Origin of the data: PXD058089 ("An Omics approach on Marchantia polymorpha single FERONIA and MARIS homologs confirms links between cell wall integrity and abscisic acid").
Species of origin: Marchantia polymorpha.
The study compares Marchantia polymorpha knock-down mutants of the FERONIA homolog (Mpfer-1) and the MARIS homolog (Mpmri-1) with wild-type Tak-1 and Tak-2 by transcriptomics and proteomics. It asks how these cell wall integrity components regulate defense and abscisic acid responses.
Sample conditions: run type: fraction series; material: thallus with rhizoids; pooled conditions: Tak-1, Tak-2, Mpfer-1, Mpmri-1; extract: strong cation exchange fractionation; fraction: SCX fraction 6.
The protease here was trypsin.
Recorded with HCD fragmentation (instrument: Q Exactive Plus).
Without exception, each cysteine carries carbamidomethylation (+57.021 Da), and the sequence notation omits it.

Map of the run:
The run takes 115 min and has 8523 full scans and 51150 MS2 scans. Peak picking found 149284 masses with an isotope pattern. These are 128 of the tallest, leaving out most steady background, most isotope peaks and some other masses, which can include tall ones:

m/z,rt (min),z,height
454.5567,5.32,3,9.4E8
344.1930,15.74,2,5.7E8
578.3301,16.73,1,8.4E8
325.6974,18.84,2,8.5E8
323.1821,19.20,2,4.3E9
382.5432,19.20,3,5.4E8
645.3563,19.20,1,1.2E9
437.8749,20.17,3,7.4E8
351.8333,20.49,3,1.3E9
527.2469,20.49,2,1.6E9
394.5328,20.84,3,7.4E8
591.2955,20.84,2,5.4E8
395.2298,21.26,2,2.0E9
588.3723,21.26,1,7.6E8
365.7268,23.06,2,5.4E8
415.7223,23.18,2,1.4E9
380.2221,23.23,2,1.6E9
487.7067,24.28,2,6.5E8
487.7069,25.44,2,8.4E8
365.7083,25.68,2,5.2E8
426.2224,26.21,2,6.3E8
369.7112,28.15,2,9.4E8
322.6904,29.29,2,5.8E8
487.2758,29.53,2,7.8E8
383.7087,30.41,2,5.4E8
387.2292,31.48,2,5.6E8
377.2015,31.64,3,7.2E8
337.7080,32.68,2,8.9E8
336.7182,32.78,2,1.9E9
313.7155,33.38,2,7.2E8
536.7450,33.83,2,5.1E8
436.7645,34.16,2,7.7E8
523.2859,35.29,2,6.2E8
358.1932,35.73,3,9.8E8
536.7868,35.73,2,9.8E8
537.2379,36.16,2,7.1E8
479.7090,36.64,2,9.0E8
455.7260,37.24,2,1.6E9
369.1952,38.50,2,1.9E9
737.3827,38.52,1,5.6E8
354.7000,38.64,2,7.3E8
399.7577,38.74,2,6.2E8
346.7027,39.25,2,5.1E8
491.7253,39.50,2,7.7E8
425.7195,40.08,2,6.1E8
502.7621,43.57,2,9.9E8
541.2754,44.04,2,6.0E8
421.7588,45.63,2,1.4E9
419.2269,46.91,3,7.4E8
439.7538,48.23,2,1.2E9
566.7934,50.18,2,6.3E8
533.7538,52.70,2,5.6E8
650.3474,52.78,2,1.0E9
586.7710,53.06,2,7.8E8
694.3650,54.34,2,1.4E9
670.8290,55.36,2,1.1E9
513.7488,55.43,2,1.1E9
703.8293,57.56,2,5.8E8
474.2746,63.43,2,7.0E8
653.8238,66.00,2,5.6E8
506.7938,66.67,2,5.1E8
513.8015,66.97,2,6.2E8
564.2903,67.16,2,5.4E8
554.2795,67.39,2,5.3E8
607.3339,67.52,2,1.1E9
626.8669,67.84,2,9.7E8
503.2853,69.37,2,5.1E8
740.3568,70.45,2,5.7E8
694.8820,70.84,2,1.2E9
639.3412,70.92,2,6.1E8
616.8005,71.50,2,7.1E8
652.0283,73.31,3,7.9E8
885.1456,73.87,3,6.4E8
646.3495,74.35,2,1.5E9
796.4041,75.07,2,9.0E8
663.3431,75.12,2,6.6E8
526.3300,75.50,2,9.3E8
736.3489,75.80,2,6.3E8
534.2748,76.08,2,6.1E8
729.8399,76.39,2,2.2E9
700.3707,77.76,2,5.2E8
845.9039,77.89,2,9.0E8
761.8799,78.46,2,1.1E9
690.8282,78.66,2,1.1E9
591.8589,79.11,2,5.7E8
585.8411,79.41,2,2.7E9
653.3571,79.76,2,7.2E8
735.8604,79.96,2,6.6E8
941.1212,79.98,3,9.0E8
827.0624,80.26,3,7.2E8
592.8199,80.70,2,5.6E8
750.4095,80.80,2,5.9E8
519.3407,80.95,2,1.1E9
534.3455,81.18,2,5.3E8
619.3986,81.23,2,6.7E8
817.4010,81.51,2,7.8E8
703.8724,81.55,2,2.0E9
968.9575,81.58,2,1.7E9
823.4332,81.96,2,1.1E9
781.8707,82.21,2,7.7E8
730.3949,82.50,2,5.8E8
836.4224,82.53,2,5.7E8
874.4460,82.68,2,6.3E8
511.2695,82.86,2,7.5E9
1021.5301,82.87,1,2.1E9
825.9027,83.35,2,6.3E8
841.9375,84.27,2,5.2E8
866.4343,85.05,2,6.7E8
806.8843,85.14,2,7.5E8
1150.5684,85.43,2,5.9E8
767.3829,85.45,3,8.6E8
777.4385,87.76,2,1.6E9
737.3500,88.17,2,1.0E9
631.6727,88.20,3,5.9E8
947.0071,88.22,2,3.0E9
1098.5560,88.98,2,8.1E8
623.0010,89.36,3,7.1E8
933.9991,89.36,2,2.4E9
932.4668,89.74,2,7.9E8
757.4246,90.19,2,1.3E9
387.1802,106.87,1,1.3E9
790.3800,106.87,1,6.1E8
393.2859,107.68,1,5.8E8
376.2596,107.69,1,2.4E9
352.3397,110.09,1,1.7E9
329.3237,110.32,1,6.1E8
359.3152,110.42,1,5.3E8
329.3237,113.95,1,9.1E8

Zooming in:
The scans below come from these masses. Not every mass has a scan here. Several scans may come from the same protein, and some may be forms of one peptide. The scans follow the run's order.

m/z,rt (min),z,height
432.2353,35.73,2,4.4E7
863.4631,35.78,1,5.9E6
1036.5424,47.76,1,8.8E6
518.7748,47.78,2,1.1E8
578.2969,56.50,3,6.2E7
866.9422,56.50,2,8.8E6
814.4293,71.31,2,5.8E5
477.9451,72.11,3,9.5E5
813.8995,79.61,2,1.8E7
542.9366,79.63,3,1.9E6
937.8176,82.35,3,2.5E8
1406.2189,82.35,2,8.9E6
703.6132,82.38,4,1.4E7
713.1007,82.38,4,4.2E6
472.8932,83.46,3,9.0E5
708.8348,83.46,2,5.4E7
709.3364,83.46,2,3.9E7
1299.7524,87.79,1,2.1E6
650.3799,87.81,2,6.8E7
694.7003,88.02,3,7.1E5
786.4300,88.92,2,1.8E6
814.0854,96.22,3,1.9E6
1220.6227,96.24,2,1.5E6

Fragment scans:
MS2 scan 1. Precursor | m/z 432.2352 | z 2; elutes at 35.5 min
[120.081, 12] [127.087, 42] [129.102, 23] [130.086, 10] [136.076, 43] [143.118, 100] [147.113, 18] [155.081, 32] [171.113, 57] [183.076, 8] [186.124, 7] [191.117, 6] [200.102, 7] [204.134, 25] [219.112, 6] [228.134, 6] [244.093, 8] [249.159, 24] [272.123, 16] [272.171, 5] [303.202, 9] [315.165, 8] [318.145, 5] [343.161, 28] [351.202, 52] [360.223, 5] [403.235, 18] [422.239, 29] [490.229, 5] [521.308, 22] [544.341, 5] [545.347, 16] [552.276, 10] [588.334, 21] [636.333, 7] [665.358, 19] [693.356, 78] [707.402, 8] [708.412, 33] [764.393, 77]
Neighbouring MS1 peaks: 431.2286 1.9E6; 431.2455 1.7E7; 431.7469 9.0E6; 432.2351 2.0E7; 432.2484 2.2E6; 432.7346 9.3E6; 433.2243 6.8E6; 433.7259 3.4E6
Candidate: VAGDVAFGK (very strong, 99%)
From: UTP--glucose-1-phosphate uridylyltransferase (AXG93_267s1180, A0A176VMI2)
Identified fragments:
[120.081, 12] [imm. F] [127.087, 42] [?] [129.102, 23] [y(1)-H2O+] [130.086, 10] [y(1)-NH3+] [136.076, 43] [?] [143.118, 100] [a(2)+] [147.113, 18] [y(1)+] [155.081, 32] [?] [171.113, 57] [b(2)+] [183.076, 8] [?] [186.124, 7] [y(2)-H2O+] [191.117, 6] [internal AF-CO] [200.102, 7] [?] [204.134, 25] [y(2)+] [219.112, 6] [internal AF] [228.134, 6] [b(3)+] [244.093, 8] [internal AGD] [249.159, 24] [?] [272.123, 16] [internal GDV] [272.171, 5] [?] [303.202, 9] [?] [315.165, 8] [a(4)+] [318.145, 5] [?] [343.161, 28] [b(4)+] [351.202, 52] [y(3)+] [360.223, 5] [?] [403.235, 18] [?] [422.239, 29] [y(4)+] [490.229, 5] [?] [521.308, 22] [y(5)+] [544.341, 5] [?] [545.347, 16] [?] [552.276, 10] [?] [588.334, 21] [?] [636.333, 7] [y(6)+] [665.358, 19] [?] [693.356, 78] [y(7)+] [707.402, 8] [?] [708.412, 33] [?] [764.393, 77] [y(8)+]

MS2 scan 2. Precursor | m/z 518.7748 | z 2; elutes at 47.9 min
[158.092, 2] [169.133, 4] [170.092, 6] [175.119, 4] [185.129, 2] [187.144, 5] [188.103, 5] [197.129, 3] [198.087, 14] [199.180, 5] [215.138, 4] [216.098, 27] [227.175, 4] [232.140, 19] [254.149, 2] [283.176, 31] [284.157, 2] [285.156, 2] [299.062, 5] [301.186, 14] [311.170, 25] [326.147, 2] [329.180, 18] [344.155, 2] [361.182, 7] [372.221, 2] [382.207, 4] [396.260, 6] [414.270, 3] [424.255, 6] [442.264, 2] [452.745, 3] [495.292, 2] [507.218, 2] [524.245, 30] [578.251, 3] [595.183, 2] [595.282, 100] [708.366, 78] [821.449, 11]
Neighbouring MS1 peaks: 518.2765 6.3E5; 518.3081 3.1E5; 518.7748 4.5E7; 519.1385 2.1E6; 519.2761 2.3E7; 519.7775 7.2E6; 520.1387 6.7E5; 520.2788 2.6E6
Candidate: GGTLIAYEGR (very strong, 99%)
From: UTP--glucose-1-phosphate uridylyltransferase (AXG93_267s1180, A0A176VMI2)
Identified fragments:
[158.092, 2] [y(1)-NH3+] [169.133, 4] [?] [170.092, 6] [?] [175.119, 4] [y(1)+] [185.129, 2] [internal IA] [187.144, 5] [internal TL-CO] [188.103, 5] [a(3)+] [197.129, 3] [internal TL-H2O] [198.087, 14] [b(3)-H2O+] [199.180, 5] [internal LI-CO] [215.138, 4] [internal TL] [216.098, 27] [b(3)+] [227.175, 4] [internal LI] [232.140, 19] [y(2)+] [254.149, 2] [?] [283.176, 31] [?] [284.157, 2] [?] [285.156, 2] [?] [299.062, 5] [?] [301.186, 14] [a(4)+] [311.170, 25] [b(4)-H2O+] [326.147, 2] [?] [329.180, 18] [b(4)+] [344.155, 2] [y(3)-NH3+] [361.182, 7] [y(3)+] [372.221, 2] [?] [382.207, 4] [?] [396.260, 6] [?] [414.270, 3] [a(5)+] [424.255, 6] [b(5)-H2O+] [442.264, 2] [b(5)+] [452.745, 3] [y(8)-H2O++] [495.292, 2] [b(6)-H2O+] [507.218, 2] [y(4)-NH3+] [524.245, 30] [y(4)+] [578.251, 3] [y(5)-NH3+] [595.183, 2] [?] [595.282, 100] [y(5)+] [708.366, 78] [y(6)+] [821.449, 11] [y(7)+]

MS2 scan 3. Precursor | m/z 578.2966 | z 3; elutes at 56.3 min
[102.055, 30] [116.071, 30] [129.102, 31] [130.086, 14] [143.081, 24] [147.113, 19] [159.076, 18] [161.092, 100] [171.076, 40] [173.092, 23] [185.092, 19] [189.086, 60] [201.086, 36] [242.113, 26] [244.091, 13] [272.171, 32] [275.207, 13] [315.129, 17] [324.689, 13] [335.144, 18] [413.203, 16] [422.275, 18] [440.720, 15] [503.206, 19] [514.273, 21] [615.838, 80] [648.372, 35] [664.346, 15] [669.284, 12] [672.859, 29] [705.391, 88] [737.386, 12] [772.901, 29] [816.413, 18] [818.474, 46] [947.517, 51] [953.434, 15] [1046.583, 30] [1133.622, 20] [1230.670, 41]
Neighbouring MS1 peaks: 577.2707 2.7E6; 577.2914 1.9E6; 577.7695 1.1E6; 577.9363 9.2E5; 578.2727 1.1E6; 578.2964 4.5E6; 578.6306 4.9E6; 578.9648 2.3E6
Candidate: TSAENPSVELGPEFKK (very strong, 99%)
From: UTP--glucose-1-phosphate uridylyltransferase (AXG93_267s1180, A0A176VMI2)
Identified fragments:
[102.055, 30] [imm. E] [116.071, 30] [?] [129.102, 31] [y(1)-H2O+] [130.086, 14] [y(1)-NH3+] [143.081, 24] [?] [147.113, 19] [y(1)+] [159.076, 18] [internal SA] [161.092, 100] [a(2)+] [171.076, 40] [b(2)-H2O+] [173.092, 23] [internal AE-CO] [185.092, 19] [internal PS] [189.086, 60] [b(2)+] [201.086, 36] [internal AE] [242.113, 26] [b(3)-H2O+] [244.091, 13] [internal EN] [272.171, 32] [?] [275.207, 13] [y(2)+] [315.129, 17] [internal AEN] [324.689, 13] [y(5)++] [335.144, 18] [?] [413.203, 16] [internal PSVE] [422.275, 18] [y(3)+] [440.720, 15] [?] [503.206, 19] [b(5)+] [514.273, 21] [?] [615.838, 80] [y(11)++] [648.372, 35] [y(5)+] [664.346, 15] [y(12)-NH3++] [669.284, 12] [b(7)-H2O+] [672.859, 29] [y(12)++] [705.391, 88] [y(6)+] [737.386, 12] [y(13)++] [772.901, 29] [y(14)++] [816.413, 18] [y(15)++] [818.474, 46] [y(7)+] [947.517, 51] [y(8)+] [953.434, 15] [?] [1046.583, 30] [y(9)+] [1133.622, 20] [y(10)+] [1230.670, 41] [y(11)+]

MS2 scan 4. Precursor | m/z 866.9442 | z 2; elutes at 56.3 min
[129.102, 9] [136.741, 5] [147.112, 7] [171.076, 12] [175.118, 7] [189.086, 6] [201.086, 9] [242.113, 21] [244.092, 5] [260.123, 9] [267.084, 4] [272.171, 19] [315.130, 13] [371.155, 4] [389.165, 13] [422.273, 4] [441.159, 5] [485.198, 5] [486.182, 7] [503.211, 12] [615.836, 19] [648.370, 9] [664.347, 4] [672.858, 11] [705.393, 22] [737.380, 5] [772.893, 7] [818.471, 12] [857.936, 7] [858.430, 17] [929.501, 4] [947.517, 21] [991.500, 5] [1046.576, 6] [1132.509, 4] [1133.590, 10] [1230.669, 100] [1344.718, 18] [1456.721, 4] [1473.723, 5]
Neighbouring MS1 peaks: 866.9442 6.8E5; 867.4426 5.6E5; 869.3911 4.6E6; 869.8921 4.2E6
The same neutral mass as scan 3, in a different charge state and at about the same time. Recurring here: scan 3's y(7)+, y(8)+, y(9)+, y(11)+, y(11)++, y(12)++, y(13)++ and y(14)++.
Candidate: TSAENPSVELGPEFKK (very strong, 99%)
From: UTP--glucose-1-phosphate uridylyltransferase (AXG93_267s1180, A0A176VMI2)
Identified fragments:
[129.102, 9] [y(1)-H2O+] [136.741, 5] [?] [147.112, 7] [y(1)+] [171.076, 12] [b(2)-H2O+] [175.118, 7] [?] [189.086, 6] [b(2)+] [201.086, 9] [internal AE] [242.113, 21] [b(3)-H2O+] [244.092, 5] [internal EN] [260.123, 9] [b(3)+] [267.084, 4] [?] [272.171, 19] [?] [315.130, 13] [internal AEN] [371.155, 4] [b(4)-H2O+] [389.165, 13] [b(4)+] [422.273, 4] [y(3)+] [441.159, 5] [?] [485.198, 5] [b(5)-H2O+] [486.182, 7] [b(5)-NH3+] [503.211, 12] [b(5)+] [615.836, 19] [y(11)++] [648.370, 9] [y(5)+] [664.347, 4] [y(12)-NH3++] [672.858, 11] [y(12)++] [705.393, 22] [y(6)+] [737.380, 5] [y(13)++] [772.893, 7] [y(14)++] [818.471, 12] [y(7)+] [857.936, 7] [precursor-H2O++] [858.430, 17] [precursor-NH3++] [929.501, 4] [y(8)-H2O+] [947.517, 21] [y(8)+] [991.500, 5] [?] [1046.576, 6] [y(9)+] [1132.509, 4] [?] [1133.590, 10] [?] [1230.669, 100] [y(11)+] [1344.718, 18] [y(12)+] [1456.721, 4] [y(13)-NH3+] [1473.723, 5] [?]

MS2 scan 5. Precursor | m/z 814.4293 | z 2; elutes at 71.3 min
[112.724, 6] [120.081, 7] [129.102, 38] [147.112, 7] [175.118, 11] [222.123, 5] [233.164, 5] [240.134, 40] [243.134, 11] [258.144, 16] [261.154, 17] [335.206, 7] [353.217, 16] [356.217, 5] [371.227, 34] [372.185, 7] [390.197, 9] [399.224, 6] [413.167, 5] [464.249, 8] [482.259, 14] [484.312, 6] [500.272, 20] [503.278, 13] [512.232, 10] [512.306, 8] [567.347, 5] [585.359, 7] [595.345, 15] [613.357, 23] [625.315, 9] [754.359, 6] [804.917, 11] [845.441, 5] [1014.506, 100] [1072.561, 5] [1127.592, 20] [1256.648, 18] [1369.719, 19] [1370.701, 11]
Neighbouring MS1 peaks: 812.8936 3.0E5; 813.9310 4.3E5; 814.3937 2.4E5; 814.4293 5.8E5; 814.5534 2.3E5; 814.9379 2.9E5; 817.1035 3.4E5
Candidate: EKLEIPDEAVIENK picked at isotope +1 (strong, 90%)
From: UTP--glucose-1-phosphate uridylyltransferase (AXG93_267s1180, A0A176VMI2)
Identified fragments:
[112.724, 6] [?] [120.081, 7] [?] [129.102, 38] [y(1)-H2O+] [147.112, 7] [y(1)+] [175.118, 11] [?] [222.123, 5] [?] [233.164, 5] [?] [240.134, 40] [b(2)-H2O+] [243.134, 11] [internal LE] [258.144, 16] [b(2)+] [261.154, 17] [y(2)+] [335.206, 7] [?] [353.217, 16] [b(3)-H2O+] [356.217, 5] [internal LEI] [371.227, 34] [b(3)+] [372.185, 7] [y(3)-H2O+] [390.197, 9] [y(3)+] [399.224, 6] [?] [413.167, 5] [internal PDEA] [464.249, 8] [?] [482.259, 14] [b(4)-H2O+] [484.312, 6] [internal KLEI] [500.272, 20] [b(4)+] [503.278, 13] [y(4)+] [512.232, 10] [internal PDEAV] [512.306, 8] [?] [567.347, 5] [?] [585.359, 7] [a(5)+] [595.345, 15] [b(5)-H2O+] [613.357, 23] [b(5)+] [625.315, 9] [internal PDEAVI] [754.359, 6] [?] [804.917, 11] [precursor-H2O++] [845.441, 5] [?] [1014.506, 100] [y(9)+] [1072.561, 5] [?] [1127.592, 20] [y(10)+] [1256.648, 18] [y(11)+] [1369.719, 19] [y(12)+] [1370.701, 11] [?]

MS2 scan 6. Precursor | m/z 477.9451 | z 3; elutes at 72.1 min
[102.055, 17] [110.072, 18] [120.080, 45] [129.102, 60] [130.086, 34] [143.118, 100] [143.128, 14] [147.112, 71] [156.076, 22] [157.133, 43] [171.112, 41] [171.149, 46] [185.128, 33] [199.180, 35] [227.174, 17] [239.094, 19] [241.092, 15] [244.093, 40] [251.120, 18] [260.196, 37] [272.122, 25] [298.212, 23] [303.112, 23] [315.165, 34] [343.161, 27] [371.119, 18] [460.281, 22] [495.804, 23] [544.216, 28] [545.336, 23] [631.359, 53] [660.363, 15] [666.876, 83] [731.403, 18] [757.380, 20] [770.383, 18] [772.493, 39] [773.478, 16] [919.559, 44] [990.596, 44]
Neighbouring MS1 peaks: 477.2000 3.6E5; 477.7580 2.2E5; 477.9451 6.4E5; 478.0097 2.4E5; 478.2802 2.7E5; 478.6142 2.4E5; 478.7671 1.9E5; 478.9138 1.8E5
Compared with scan 1, this peptide measures about 568.36 Da heavier. The peaks in common include that scan's b(2)+, b(4)+ and y(1)+. Shifted by that mass: that scan's y(2)+ to 772.493 (y(7)+ here), y(3)+ to 919.559 (y(8)+ here), y(4)+ to 990.596 (y(9)+ here).
Candidate: VAGDVAFGKDIVLK (very strong, 99%)
From: UTP--glucose-1-phosphate uridylyltransferase (AXG93_267s1180, A0A176VMI2)
Identified fragments:
[102.055, 17] [?] [110.072, 18] [?] [120.080, 45] [imm. F] [129.102, 60] [y(1)-H2O+] [130.086, 34] [y(1)-NH3+] [143.118, 100] [a(2)+] [143.128, 14] [?] [147.112, 71] [y(1)+] [156.076, 22] [?] [157.133, 43] [?] [171.112, 41] [b(2)+] [171.149, 46] [?] [185.128, 33] [?] [199.180, 35] [?] [227.174, 17] [?] [239.094, 19] [?] [241.092, 15] [?] [244.093, 40] [internal AGD] [251.120, 18] [?] [260.196, 37] [y(2)+] [272.122, 25] [internal GDV] [298.212, 23] [?] [303.112, 23] [?] [315.165, 34] [a(4)+] [343.161, 27] [b(4)+] [371.119, 18] [?] [460.281, 22] [y(8)++] [495.804, 23] [y(9)++] [544.216, 28] [?] [545.336, 23] [y(10)++] [631.359, 53] [y(12)++] [660.363, 15] [?] [666.876, 83] [y(13)++] [731.403, 18] [?] [757.380, 20] [?] [770.383, 18] [?] [772.493, 39] [y(7)+] [773.478, 16] [?] [919.559, 44] [y(8)+] [990.596, 44] [y(9)+]

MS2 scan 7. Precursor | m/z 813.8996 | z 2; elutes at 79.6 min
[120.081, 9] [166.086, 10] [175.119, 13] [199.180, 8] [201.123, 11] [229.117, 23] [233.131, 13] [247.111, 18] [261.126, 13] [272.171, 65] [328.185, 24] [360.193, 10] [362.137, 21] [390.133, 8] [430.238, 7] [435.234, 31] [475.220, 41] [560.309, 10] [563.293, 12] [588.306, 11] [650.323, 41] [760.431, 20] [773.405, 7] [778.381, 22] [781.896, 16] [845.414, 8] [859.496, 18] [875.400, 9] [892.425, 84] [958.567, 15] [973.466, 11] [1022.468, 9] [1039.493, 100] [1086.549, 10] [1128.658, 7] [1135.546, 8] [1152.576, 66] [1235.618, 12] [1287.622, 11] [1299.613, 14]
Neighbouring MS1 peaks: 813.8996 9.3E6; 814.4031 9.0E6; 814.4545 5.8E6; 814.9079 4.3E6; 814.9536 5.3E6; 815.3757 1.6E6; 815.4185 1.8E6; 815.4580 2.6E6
Candidate: LDVM[+15.9949]LFNQSQYPR (very strong, 99%)
From: UTP--glucose-1-phosphate uridylyltransferase (AXG93_267s1180, A0A176VMI2)
Identified fragments:
[120.081, 9] [imm. F] [166.086, 10] [?] [175.119, 13] [y(1)+] [199.180, 8] [?] [201.123, 11] [a(2)+] [229.117, 23] [b(2)+] [233.131, 13] [internal M[+15.9949]L-CO] [247.111, 18] [internal VM[+15.9949]] [261.126, 13] [internal M[+15.9949]L] [272.171, 65] [y(2)+] [328.185, 24] [b(3)+] [360.193, 10] [internal VM[+15.9949]L] [362.137, 21] [internal DVM[+15.9949]] [390.133, 8] [?] [430.238, 7] [?] [435.234, 31] [y(3)+] [475.220, 41] [b(4)+] [560.309, 10] [a(5)+] [563.293, 12] [y(4)+] [588.306, 11] [b(5)+] [650.323, 41] [y(5)+] [760.431, 20] [?] [773.405, 7] [?] [778.381, 22] [y(6)+] [781.896, 16] [precursor-CH4SO++] [845.414, 8] [?] [859.496, 18] [?] [875.400, 9] [y(7)-NH3+] [892.425, 84] [y(7)+] [958.567, 15] [?] [973.466, 11] [?] [1022.468, 9] [y(8)-NH3+] [1039.493, 100] [y(8)+] [1086.549, 10] [?] [1128.658, 7] [?] [1135.546, 8] [y(9)-NH3+] [1152.576, 66] [y(9)+] [1235.618, 12] [y(10)-CH4SO+] [1287.622, 11] [?] [1299.613, 14] [y(10)+]

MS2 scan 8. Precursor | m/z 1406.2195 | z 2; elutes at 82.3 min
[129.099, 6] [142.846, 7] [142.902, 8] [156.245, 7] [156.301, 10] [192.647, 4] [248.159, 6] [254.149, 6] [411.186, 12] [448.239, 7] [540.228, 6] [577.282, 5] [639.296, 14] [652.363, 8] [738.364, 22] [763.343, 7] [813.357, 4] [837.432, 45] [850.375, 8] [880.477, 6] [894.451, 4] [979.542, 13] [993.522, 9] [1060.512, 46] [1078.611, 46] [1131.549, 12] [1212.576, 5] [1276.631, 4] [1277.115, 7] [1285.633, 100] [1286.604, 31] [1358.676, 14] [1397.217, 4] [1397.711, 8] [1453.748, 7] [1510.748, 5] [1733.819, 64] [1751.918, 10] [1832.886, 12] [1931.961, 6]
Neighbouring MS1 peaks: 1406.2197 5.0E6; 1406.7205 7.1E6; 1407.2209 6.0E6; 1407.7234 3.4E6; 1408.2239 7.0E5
Candidate: IKPPTDEVVVPYDNLAPLSGEEAETK (very strong, 99%)
From: UTP--glucose-1-phosphate uridylyltransferase (AXG93_267s1180, A0A176VMI2)
Identified fragments:
[129.099, 6] [?] [142.846, 7] [?] [142.902, 8] [?] [156.245, 7] [?] [156.301, 10] [?] [192.647, 4] [?] [248.159, 6] [y(2)+] [254.149, 6] [?] [411.186, 12] [internal PPTD] [448.239, 7] [y(4)+] [540.228, 6] [internal PPTDE] [577.282, 5] [y(5)+] [639.296, 14] [internal PPTDEV] [652.363, 8] [b(6)+] [738.364, 22] [?] [763.343, 7] [y(7)+] [813.357, 4] [?] [837.432, 45] [?] [850.375, 8] [y(8)+] [880.477, 6] [b(8)+] [894.451, 4] [?] [979.542, 13] [b(9)+] [993.522, 9] [?] [1060.512, 46] [y(10)+] [1078.611, 46] [b(10)+] [1131.549, 12] [y(11)+] [1212.576, 5] [?] [1276.631, 4] [?] [1277.115, 7] [y(24)-NH3++] [1285.633, 100] [y(24)++] [1286.604, 31] [?] [1358.676, 14] [y(13)+] [1397.217, 4] [precursor-H2O++] [1397.711, 8] [precursor-NH3++] [1453.748, 7] [b(13)+] [1510.748, 5] [?] [1733.819, 64] [y(16)+] [1751.918, 10] [b(16)+] [1832.886, 12] [y(17)+] [1931.961, 6] [y(18)+]

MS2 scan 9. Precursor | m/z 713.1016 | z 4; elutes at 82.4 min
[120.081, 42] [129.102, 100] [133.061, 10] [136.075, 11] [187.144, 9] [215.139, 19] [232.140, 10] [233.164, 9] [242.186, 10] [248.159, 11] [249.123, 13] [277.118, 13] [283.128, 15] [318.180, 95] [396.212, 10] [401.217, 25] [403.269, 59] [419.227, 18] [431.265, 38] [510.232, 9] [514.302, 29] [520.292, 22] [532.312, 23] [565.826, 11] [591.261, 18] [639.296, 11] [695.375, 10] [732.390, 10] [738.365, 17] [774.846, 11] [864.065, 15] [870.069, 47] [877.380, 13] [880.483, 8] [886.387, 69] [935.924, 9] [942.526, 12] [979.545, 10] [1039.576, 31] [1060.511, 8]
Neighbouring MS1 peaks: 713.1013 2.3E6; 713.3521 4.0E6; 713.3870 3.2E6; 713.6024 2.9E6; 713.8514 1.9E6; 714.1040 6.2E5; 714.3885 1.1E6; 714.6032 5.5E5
Candidate: IKPPTDEVVVPYDNLAPLSGEEAETK and a potassium ion in place of a proton (+37.956 Da), position not fixed by the fragments (weak, 40%)
From: UTP--glucose-1-phosphate uridylyltransferase (AXG93_267s1180, A0A176VMI2), if the peptide is right
Identified fragments:
[120.081, 42] [?] [129.102, 100] [y(1)-H2O+] [133.061, 10] [?] [136.075, 11] [imm. Y] [187.144, 9] [?] [215.139, 19] [?] [232.140, 10] [?] [233.164, 9] [?] [242.186, 10] [b(2)+] [248.159, 11] [y(2)+] [249.123, 13] [?] [277.118, 13] [?] [283.128, 15] [?] [318.180, 95] [?] [396.212, 10] [?] [401.217, 25] [?] [403.269, 59] [?] [419.227, 18] [?] [431.265, 38] [?] [510.232, 9] [?] [514.302, 29] [?] [520.292, 22] [?] [532.312, 23] [?] [565.826, 11] [?] [591.261, 18] [?] [639.296, 11] [?] [695.375, 10] [?] [732.390, 10] [?] [738.365, 17] [?] [774.846, 11] [?] [864.065, 15] [?] [870.069, 47] [?] [877.380, 13] [y(16)-H2O++] [880.483, 8] [b(8)+] [886.387, 69] [y(16)++] [935.924, 9] [y(17)++] [942.526, 12] [?] [979.545, 10] [b(9)+] [1039.576, 31] [?] [1060.511, 8] [y(10)+]

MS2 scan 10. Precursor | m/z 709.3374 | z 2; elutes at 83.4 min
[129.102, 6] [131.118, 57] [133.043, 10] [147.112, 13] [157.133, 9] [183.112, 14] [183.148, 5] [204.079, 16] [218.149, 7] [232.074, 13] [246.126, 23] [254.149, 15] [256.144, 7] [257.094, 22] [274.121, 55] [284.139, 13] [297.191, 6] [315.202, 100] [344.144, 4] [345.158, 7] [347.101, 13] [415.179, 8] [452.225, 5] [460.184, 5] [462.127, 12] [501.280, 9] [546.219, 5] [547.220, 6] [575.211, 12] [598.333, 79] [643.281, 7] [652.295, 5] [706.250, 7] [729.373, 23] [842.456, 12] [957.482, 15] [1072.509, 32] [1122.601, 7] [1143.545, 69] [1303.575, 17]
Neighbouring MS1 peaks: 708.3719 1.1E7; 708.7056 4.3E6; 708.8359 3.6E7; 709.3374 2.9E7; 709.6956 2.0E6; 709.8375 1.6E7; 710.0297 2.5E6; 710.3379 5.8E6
Candidate: ICADDLMPWPAK picked at isotope +1 (very strong, 99%)
From: UTP--glucose-1-phosphate uridylyltransferase (AXG93_267s1180, A0A176VMI2)
Identified fragments:
[129.102, 6] [y(1)-H2O+] [131.118, 57] [?] [133.043, 10] [imm. C(cam)] [147.112, 13] [y(1)+] [157.133, 9] [?] [183.112, 14] [?] [183.148, 5] [?] [204.079, 16] [internal CA-CO] [218.149, 7] [y(2)+] [232.074, 13] [internal CA] [246.126, 23] [a(2)+] [254.149, 15] [?] [256.144, 7] [internal PW-CO] [257.094, 22] [?] [274.121, 55] [b(2)+] [284.139, 13] [internal PW] [297.191, 6] [y(3)-H2O+] [315.202, 100] [y(3)+] [344.144, 4] [internal DDL] [345.158, 7] [b(3)+] [347.101, 13] [internal CAD] [415.179, 8] [internal MPW] [452.225, 5] [internal PWPA] [460.184, 5] [b(4)+] [462.127, 12] [internal CADD] [501.280, 9] [y(4)+] [546.219, 5] [?] [547.220, 6] [a(5)+] [575.211, 12] [b(5)+] [598.333, 79] [y(5)+] [643.281, 7] [y(11)-H2O++] [652.295, 5] [y(11)++] [706.250, 7] [?] [729.373, 23] [y(6)+] [842.456, 12] [y(7)+] [957.482, 15] [y(8)+] [1072.509, 32] [y(9)+] [1122.601, 7] [?] [1143.545, 69] [y(10)+] [1303.575, 17] [y(11)+]

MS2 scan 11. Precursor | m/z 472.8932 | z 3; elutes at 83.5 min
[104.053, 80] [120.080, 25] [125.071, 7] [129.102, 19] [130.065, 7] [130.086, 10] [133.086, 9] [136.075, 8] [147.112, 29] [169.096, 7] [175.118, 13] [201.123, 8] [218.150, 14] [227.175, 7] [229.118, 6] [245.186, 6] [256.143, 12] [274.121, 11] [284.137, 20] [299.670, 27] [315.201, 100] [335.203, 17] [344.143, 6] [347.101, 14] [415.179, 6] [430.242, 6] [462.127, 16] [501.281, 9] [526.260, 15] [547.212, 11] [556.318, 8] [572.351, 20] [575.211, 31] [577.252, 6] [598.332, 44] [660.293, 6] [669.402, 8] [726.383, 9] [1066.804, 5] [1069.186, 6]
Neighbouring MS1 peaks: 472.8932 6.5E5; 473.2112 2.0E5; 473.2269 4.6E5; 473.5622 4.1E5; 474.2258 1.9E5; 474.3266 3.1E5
Candidate: ICADDLMPWPAK (very strong, 99%)
From: UTP--glucose-1-phosphate uridylyltransferase (AXG93_267s1180, A0A176VMI2)
Identified fragments:
[104.053, 80] [imm. M] [120.080, 25] [?] [125.071, 7] [?] [129.102, 19] [y(1)-H2O+] [130.065, 7] [?] [130.086, 10] [y(1)-NH3+] [133.086, 9] [?] [136.075, 8] [?] [147.112, 29] [y(1)+] [169.096, 7] [internal PA] [175.118, 13] [?] [201.123, 8] [y(2)-NH3+] [218.150, 14] [y(2)+] [227.175, 7] [?] [229.118, 6] [internal DL] [245.186, 6] [?] [256.143, 12] [internal PW-CO] [274.121, 11] [b(2)+] [284.137, 20] [internal PW] [299.670, 27] [y(5)++] [315.201, 100] [y(3)+] [335.203, 17] [?] [344.143, 6] [internal DDL] [347.101, 14] [internal CAD] [415.179, 6] [internal MPW] [430.242, 6] [?] [462.127, 16] [internal CADD] [501.281, 9] [y(4)+] [526.260, 15] [?] [547.212, 11] [a(5)+] [556.318, 8] [?] [572.351, 20] [?] [575.211, 31] [b(5)+] [577.252, 6] [?] [598.332, 44] [y(5)+] [660.293, 6] [?] [669.402, 8] [?] [726.383, 9] [?] [1066.804, 5] [?] [1069.186, 6] [?]

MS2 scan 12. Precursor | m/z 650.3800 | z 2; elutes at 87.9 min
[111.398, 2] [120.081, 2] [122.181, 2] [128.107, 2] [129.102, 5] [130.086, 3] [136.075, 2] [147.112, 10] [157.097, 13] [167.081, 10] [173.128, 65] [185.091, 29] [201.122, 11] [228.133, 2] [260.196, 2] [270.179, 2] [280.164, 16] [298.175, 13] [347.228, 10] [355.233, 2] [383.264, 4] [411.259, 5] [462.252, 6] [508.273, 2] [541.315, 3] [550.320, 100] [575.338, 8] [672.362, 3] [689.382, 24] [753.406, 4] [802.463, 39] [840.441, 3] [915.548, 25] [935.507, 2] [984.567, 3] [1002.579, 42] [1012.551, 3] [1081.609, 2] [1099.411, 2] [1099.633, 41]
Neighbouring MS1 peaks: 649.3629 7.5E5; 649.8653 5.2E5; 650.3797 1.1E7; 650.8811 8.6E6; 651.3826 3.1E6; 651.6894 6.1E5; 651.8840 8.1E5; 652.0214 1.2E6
Candidate: SIPSILNLDSLK (very strong, 99%)
From: UTP--glucose-1-phosphate uridylyltransferase (AXG93_267s1180, A0A176VMI2)
Identified fragments:
[111.398, 2] [?] [120.081, 2] [?] [122.181, 2] [?] [128.107, 2] [?] [129.102, 5] [y(1)-H2O+] [130.086, 3] [y(1)-NH3+] [136.075, 2] [?] [147.112, 10] [y(1)+] [157.097, 13] [internal PS-CO] [167.081, 10] [internal PS-H2O] [173.128, 65] [a(2)+] [185.091, 29] [internal PS] [201.122, 11] [b(2)+] [228.133, 2] [internal LN] [260.196, 2] [y(2)+] [270.179, 2] [a(3)+] [280.164, 16] [b(3)-H2O+] [298.175, 13] [b(3)+] [347.228, 10] [y(3)+] [355.233, 2] [?] [383.264, 4] [?] [411.259, 5] [internal IPSI] [462.252, 6] [y(4)+] [508.273, 2] [?] [541.315, 3] [y(10)-H2O++] [550.320, 100] [y(10)++] [575.338, 8] [y(5)+] [672.362, 3] [?] [689.382, 24] [y(6)+] [753.406, 4] [?] [802.463, 39] [y(7)+] [840.441, 3] [?] [915.548, 25] [y(8)+] [935.507, 2] [?] [984.567, 3] [y(9)-H2O+] [1002.579, 42] [y(9)+] [1012.551, 3] [?] [1081.609, 2] [?] [1099.411, 2] [?] [1099.633, 41] [y(10)+]

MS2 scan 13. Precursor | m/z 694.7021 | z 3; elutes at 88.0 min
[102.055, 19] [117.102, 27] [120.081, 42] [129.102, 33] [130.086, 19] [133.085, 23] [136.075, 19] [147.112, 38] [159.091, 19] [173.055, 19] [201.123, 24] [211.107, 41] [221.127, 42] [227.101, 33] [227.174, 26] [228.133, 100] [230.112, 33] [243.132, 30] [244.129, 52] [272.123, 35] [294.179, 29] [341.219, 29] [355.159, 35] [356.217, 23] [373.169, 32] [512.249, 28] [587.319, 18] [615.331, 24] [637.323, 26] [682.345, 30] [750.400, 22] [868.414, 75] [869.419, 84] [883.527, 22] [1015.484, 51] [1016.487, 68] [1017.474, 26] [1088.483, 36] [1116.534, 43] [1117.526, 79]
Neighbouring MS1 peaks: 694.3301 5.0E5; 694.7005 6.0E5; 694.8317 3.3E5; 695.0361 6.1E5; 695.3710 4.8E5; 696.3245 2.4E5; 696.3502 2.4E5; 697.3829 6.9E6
Candidate: VQLLEIAQVADEHVNEFK (strong, 90%)
From: UTP--glucose-1-phosphate uridylyltransferase (AXG93_267s1180, A0A176VMI2)
Identified fragments:
[102.055, 19] [imm. E] [117.102, 27] [?] [120.081, 42] [imm. F] [129.102, 33] [y(1)-H2O+] [130.086, 19] [y(1)-NH3+] [133.085, 23] [?] [136.075, 19] [?] [147.112, 38] [y(1)+] [159.091, 19] [?] [173.055, 19] [?] [201.123, 24] [?] [211.107, 41] [b(2)-NH3+] [221.127, 42] [?] [227.101, 33] [?] [227.174, 26] [?] [228.133, 100] [b(2)+] [230.112, 33] [?] [243.132, 30] [?] [244.129, 52] [?] [272.123, 35] [?] [294.179, 29] [y(2)+] [341.219, 29] [b(3)+] [355.159, 35] [?] [356.217, 23] [internal LLE] [373.169, 32] [?] [512.249, 28] [?] [587.319, 18] [?] [615.331, 24] [?] [637.323, 26] [?] [682.345, 30] [?] [750.400, 22] [?] [868.414, 75] [?] [869.419, 84] [?] [883.527, 22] [?] [1015.484, 51] [?] [1016.487, 68] [?] [1017.474, 26] [y(8)+] [1088.483, 36] [y(9)+] [1116.534, 43] [?] [1117.526, 79] [?]

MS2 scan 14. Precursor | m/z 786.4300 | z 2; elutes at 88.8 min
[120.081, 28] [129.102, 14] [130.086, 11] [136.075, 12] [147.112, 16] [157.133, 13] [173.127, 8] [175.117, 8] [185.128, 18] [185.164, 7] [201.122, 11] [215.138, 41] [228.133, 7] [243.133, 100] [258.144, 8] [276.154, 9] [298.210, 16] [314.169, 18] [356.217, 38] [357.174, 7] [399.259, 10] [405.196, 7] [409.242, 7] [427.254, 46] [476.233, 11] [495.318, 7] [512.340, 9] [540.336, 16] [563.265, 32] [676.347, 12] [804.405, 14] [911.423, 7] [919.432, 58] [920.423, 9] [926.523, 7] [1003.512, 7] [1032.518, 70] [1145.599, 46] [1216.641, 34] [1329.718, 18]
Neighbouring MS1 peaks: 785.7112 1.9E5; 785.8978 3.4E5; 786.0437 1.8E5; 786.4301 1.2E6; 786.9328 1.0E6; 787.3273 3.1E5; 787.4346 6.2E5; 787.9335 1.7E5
Candidate: LELALLDQISAEEK (very strong, 99%)
From: UTP--glucose-1-phosphate uridylyltransferase (AXG93_267s1180, A0A176VMI2)
Identified fragments:
[120.081, 28] [?] [129.102, 14] [y(1)-H2O+] [130.086, 11] [y(1)-NH3+] [136.075, 12] [?] [147.112, 16] [y(1)+] [157.133, 13] [internal LA-CO] [173.127, 8] [internal IS-CO] [175.117, 8] [?] [185.128, 18] [internal LA] [185.164, 7] [?] [201.122, 11] [internal IS] [215.138, 41] [a(2)+] [228.133, 7] [?] [243.133, 100] [b(2)+] [258.144, 8] [y(2)-H2O+] [276.154, 9] [y(2)+] [298.210, 16] [internal LAL] [314.169, 18] [internal ELA] [356.217, 38] [b(3)+] [357.174, 7] [internal LDQ] [399.259, 10] [a(4)+] [405.196, 7] [y(3)+] [409.242, 7] [b(4)-H2O+] [427.254, 46] [b(4)+] [476.233, 11] [y(4)+] [495.318, 7] [?] [512.340, 9] [a(5)+] [540.336, 16] [b(5)+] [563.265, 32] [y(5)+] [676.347, 12] [y(6)+] [804.405, 14] [y(7)+] [911.423, 7] [?] [919.432, 58] [y(8)+] [920.423, 9] [?] [926.523, 7] [?] [1003.512, 7] [?] [1032.518, 70] [y(9)+] [1145.599, 46] [y(10)+] [1216.641, 34] [y(11)+] [1329.718, 18] [y(12)+]

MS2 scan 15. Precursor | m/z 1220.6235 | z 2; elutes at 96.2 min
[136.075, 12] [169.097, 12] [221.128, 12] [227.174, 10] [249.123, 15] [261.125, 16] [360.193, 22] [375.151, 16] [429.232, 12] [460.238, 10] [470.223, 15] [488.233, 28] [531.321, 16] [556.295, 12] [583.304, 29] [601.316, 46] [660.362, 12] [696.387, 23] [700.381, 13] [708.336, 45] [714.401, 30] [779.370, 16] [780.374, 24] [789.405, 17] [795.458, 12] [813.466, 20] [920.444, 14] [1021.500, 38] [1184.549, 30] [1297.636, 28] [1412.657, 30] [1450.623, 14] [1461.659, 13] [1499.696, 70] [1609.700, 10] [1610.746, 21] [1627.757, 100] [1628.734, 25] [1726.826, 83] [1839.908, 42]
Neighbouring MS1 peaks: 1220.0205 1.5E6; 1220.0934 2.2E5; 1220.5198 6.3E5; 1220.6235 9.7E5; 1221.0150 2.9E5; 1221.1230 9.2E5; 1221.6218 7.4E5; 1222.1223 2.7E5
Candidate: ATSDLLLVQSDLYTMEEGSVLR (very strong, 99%)
From: UTP--glucose-1-phosphate uridylyltransferase (AXG93_267s1180, A0A176VMI2)
Identified fragments:
[136.075, 12] [imm. Y] [169.097, 12] [?] [221.128, 12] [?] [227.174, 10] [internal LL] [249.123, 15] [?] [261.125, 16] [?] [360.193, 22] [?] [375.151, 16] [b(4)+] [429.232, 12] [internal SDLL] [460.238, 10] [a(5)+] [470.223, 15] [b(5)-H2O+] [488.233, 28] [b(5)+] [531.321, 16] [y(5)+] [556.295, 12] [?] [583.304, 29] [b(6)-H2O+] [601.316, 46] [b(6)+] [660.362, 12] [y(6)+] [696.387, 23] [b(7)-H2O+] [700.381, 13] [?] [708.336, 45] [?] [714.401, 30] [b(7)+] [779.370, 16] [?] [780.374, 24] [?] [789.405, 17] [y(7)+] [795.458, 12] [b(8)-H2O+] [813.466, 20] [b(8)+] [920.444, 14] [y(8)+] [1021.500, 38] [y(9)+] [1184.549, 30] [y(10)+] [1297.636, 28] [y(11)+] [1412.657, 30] [y(12)+] [1450.623, 14] [?] [1461.659, 13] [?] [1499.696, 70] [y(13)+] [1609.700, 10] [?] [1610.746, 21] [y(14)-NH3+] [1627.757, 100] [y(14)+] [1628.734, 25] [?] [1726.826, 83] [y(15)+] [1839.908, 42] [y(16)+]

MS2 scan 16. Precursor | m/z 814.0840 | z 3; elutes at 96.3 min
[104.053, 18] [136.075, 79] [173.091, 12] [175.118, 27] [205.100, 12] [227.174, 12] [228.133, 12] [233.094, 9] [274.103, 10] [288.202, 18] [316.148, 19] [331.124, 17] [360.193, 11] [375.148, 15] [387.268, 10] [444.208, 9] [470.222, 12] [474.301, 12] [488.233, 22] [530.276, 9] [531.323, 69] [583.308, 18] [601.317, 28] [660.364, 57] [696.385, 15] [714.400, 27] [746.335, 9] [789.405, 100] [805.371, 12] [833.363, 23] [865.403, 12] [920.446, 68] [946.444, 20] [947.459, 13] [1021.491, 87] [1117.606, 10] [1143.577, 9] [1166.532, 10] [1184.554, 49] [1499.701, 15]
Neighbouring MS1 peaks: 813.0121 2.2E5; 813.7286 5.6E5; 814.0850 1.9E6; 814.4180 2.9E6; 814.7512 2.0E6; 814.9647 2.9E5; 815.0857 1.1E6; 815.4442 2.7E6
Same neutral mass as scan 15, at another charge and at about the same time. Recurring here: scan 15's b(7)+, y(5)+, y(6)+, y(7)+, y(8)+, y(9)+, y(10)+ and y(13)+.
Candidate: ATSDLLLVQSDLYTMEEGSVLR (very strong, 99%)
From: UTP--glucose-1-phosphate uridylyltransferase (AXG93_267s1180, A0A176VMI2)
Identified fragments:
[104.053, 18] [imm. M] [136.075, 79] [imm. Y] [173.091, 12] [b(2)+] [175.118, 27] [y(1)+] [205.100, 12] [internal TM-CO] [227.174, 12] [internal LL] [228.133, 12] [internal VQ] [233.094, 9] [internal TM] [274.103, 10] [internal EGS] [288.202, 18] [y(2)+] [316.148, 19] [internal SDL] [331.124, 17] [internal QSD] [360.193, 11] [?] [375.148, 15] [b(4)+] [387.268, 10] [y(3)+] [444.208, 9] [internal QSDL] [470.222, 12] [b(5)-H2O+] [474.301, 12] [y(4)+] [488.233, 22] [b(5)+] [530.276, 9] [?] [531.323, 69] [y(5)+] [583.308, 18] [b(6)-H2O+] [601.317, 28] [b(6)+] [660.364, 57] [y(6)+] [696.385, 15] [b(7)-H2O+] [714.400, 27] [b(7)+] [746.335, 9] [?] [789.405, 100] [y(7)+] [805.371, 12] [y(14)-H2O++] [833.363, 23] [?] [865.403, 12] [?] [920.446, 68] [y(8)+] [946.444, 20] [?] [947.459, 13] [?] [1021.491, 87] [y(9)+] [1117.606, 10] [?] [1143.577, 9] [b(11)+] [1166.532, 10] [?] [1184.554, 49] [y(10)+] [1499.701, 15] [y(13)+]

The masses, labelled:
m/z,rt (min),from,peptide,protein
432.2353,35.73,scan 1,VAGDVAFGK,UTP--glucose-1-phosphate uridylyltransferase (A0A176VMI2)
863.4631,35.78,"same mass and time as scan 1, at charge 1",VAGDVAFGK,UTP--glucose-1-phosphate uridylyltransferase (A0A176VMI2)
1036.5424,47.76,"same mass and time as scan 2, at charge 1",GGTLIAYEGR,UTP--glucose-1-phosphate uridylyltransferase (A0A176VMI2)
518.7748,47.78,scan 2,GGTLIAYEGR,UTP--glucose-1-phosphate uridylyltransferase (A0A176VMI2)
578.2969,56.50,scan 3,TSAENPSVELGPEFKK,UTP--glucose-1-phosphate uridylyltransferase (A0A176VMI2)
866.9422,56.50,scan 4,TSAENPSVELGPEFKK,UTP--glucose-1-phosphate uridylyltransferase (A0A176VMI2)
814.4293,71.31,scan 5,EKLEIPDEAVIENK picked at isotope +1,UTP--glucose-1-phosphate uridylyltransferase (A0A176VMI2)
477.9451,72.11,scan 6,VAGDVAFGKDIVLK,UTP--glucose-1-phosphate uridylyltransferase (A0A176VMI2)
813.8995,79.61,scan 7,LDVM[+15.9949]LFNQSQYPR,UTP--glucose-1-phosphate uridylyltransferase (A0A176VMI2)
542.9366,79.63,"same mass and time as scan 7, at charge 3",LDVM[+15.9949]LFNQSQYPR,UTP--glucose-1-phosphate uridylyltransferase (A0A176VMI2)
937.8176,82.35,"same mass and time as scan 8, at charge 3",IKPPTDEVVVPYDNLAPLSGEEAETK,UTP--glucose-1-phosphate uridylyltransferase (A0A176VMI2)
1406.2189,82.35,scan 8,IKPPTDEVVVPYDNLAPLSGEEAETK,UTP--glucose-1-phosphate uridylyltransferase (A0A176VMI2)
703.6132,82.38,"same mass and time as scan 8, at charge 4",IKPPTDEVVVPYDNLAPLSGEEAETK,UTP--glucose-1-phosphate uridylyltransferase (A0A176VMI2)
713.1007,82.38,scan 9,IKPPTDEVVVPYDNLAPLSGEEAETK with a potassium ion in place of a proton (+37.956 Da); the site is not settled (only a guess),"UTP--glucose-1-phosphate uridylyltransferase (A0A176VMI2), if the peptide is right"
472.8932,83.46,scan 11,ICADDLMPWPAK,UTP--glucose-1-phosphate uridylyltransferase (A0A176VMI2)
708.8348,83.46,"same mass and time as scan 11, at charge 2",ICADDLMPWPAK,UTP--glucose-1-phosphate uridylyltransferase (A0A176VMI2)
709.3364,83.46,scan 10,ICADDLMPWPAK picked at isotope +1,UTP--glucose-1-phosphate uridylyltransferase (A0A176VMI2)
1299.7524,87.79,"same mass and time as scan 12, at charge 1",SIPSILNLDSLK,UTP--glucose-1-phosphate uridylyltransferase (A0A176VMI2)
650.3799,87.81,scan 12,SIPSILNLDSLK,UTP--glucose-1-phosphate uridylyltransferase (A0A176VMI2)
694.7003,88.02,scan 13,VQLLEIAQVADEHVNEFK,UTP--glucose-1-phosphate uridylyltransferase (A0A176VMI2)
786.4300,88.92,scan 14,LELALLDQISAEEK,UTP--glucose-1-phosphate uridylyltransferase (A0A176VMI2)
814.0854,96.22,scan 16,ATSDLLLVQSDLYTMEEGSVLR,UTP--glucose-1-phosphate uridylyltransferase (A0A176VMI2)
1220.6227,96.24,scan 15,ATSDLLLVQSDLYTMEEGSVLR,UTP--glucose-1-phosphate uridylyltransferase (A0A176VMI2)

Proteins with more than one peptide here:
- Scans 1, 2, 3, 4, 5, 6, 7, 8, 10, 11, 12, 13, 14, 15 and 16: 12 peptides of UTP--glucose-1-phosphate uridylyltransferase (AXG93_267s1180, A0A176VMI2). These scans cover residues 18-31, 54-79, 160-184, 262-289, 366-387, 392-407, 417-442 and 452-465 of its 476 residues. Scan 9 may belong here too.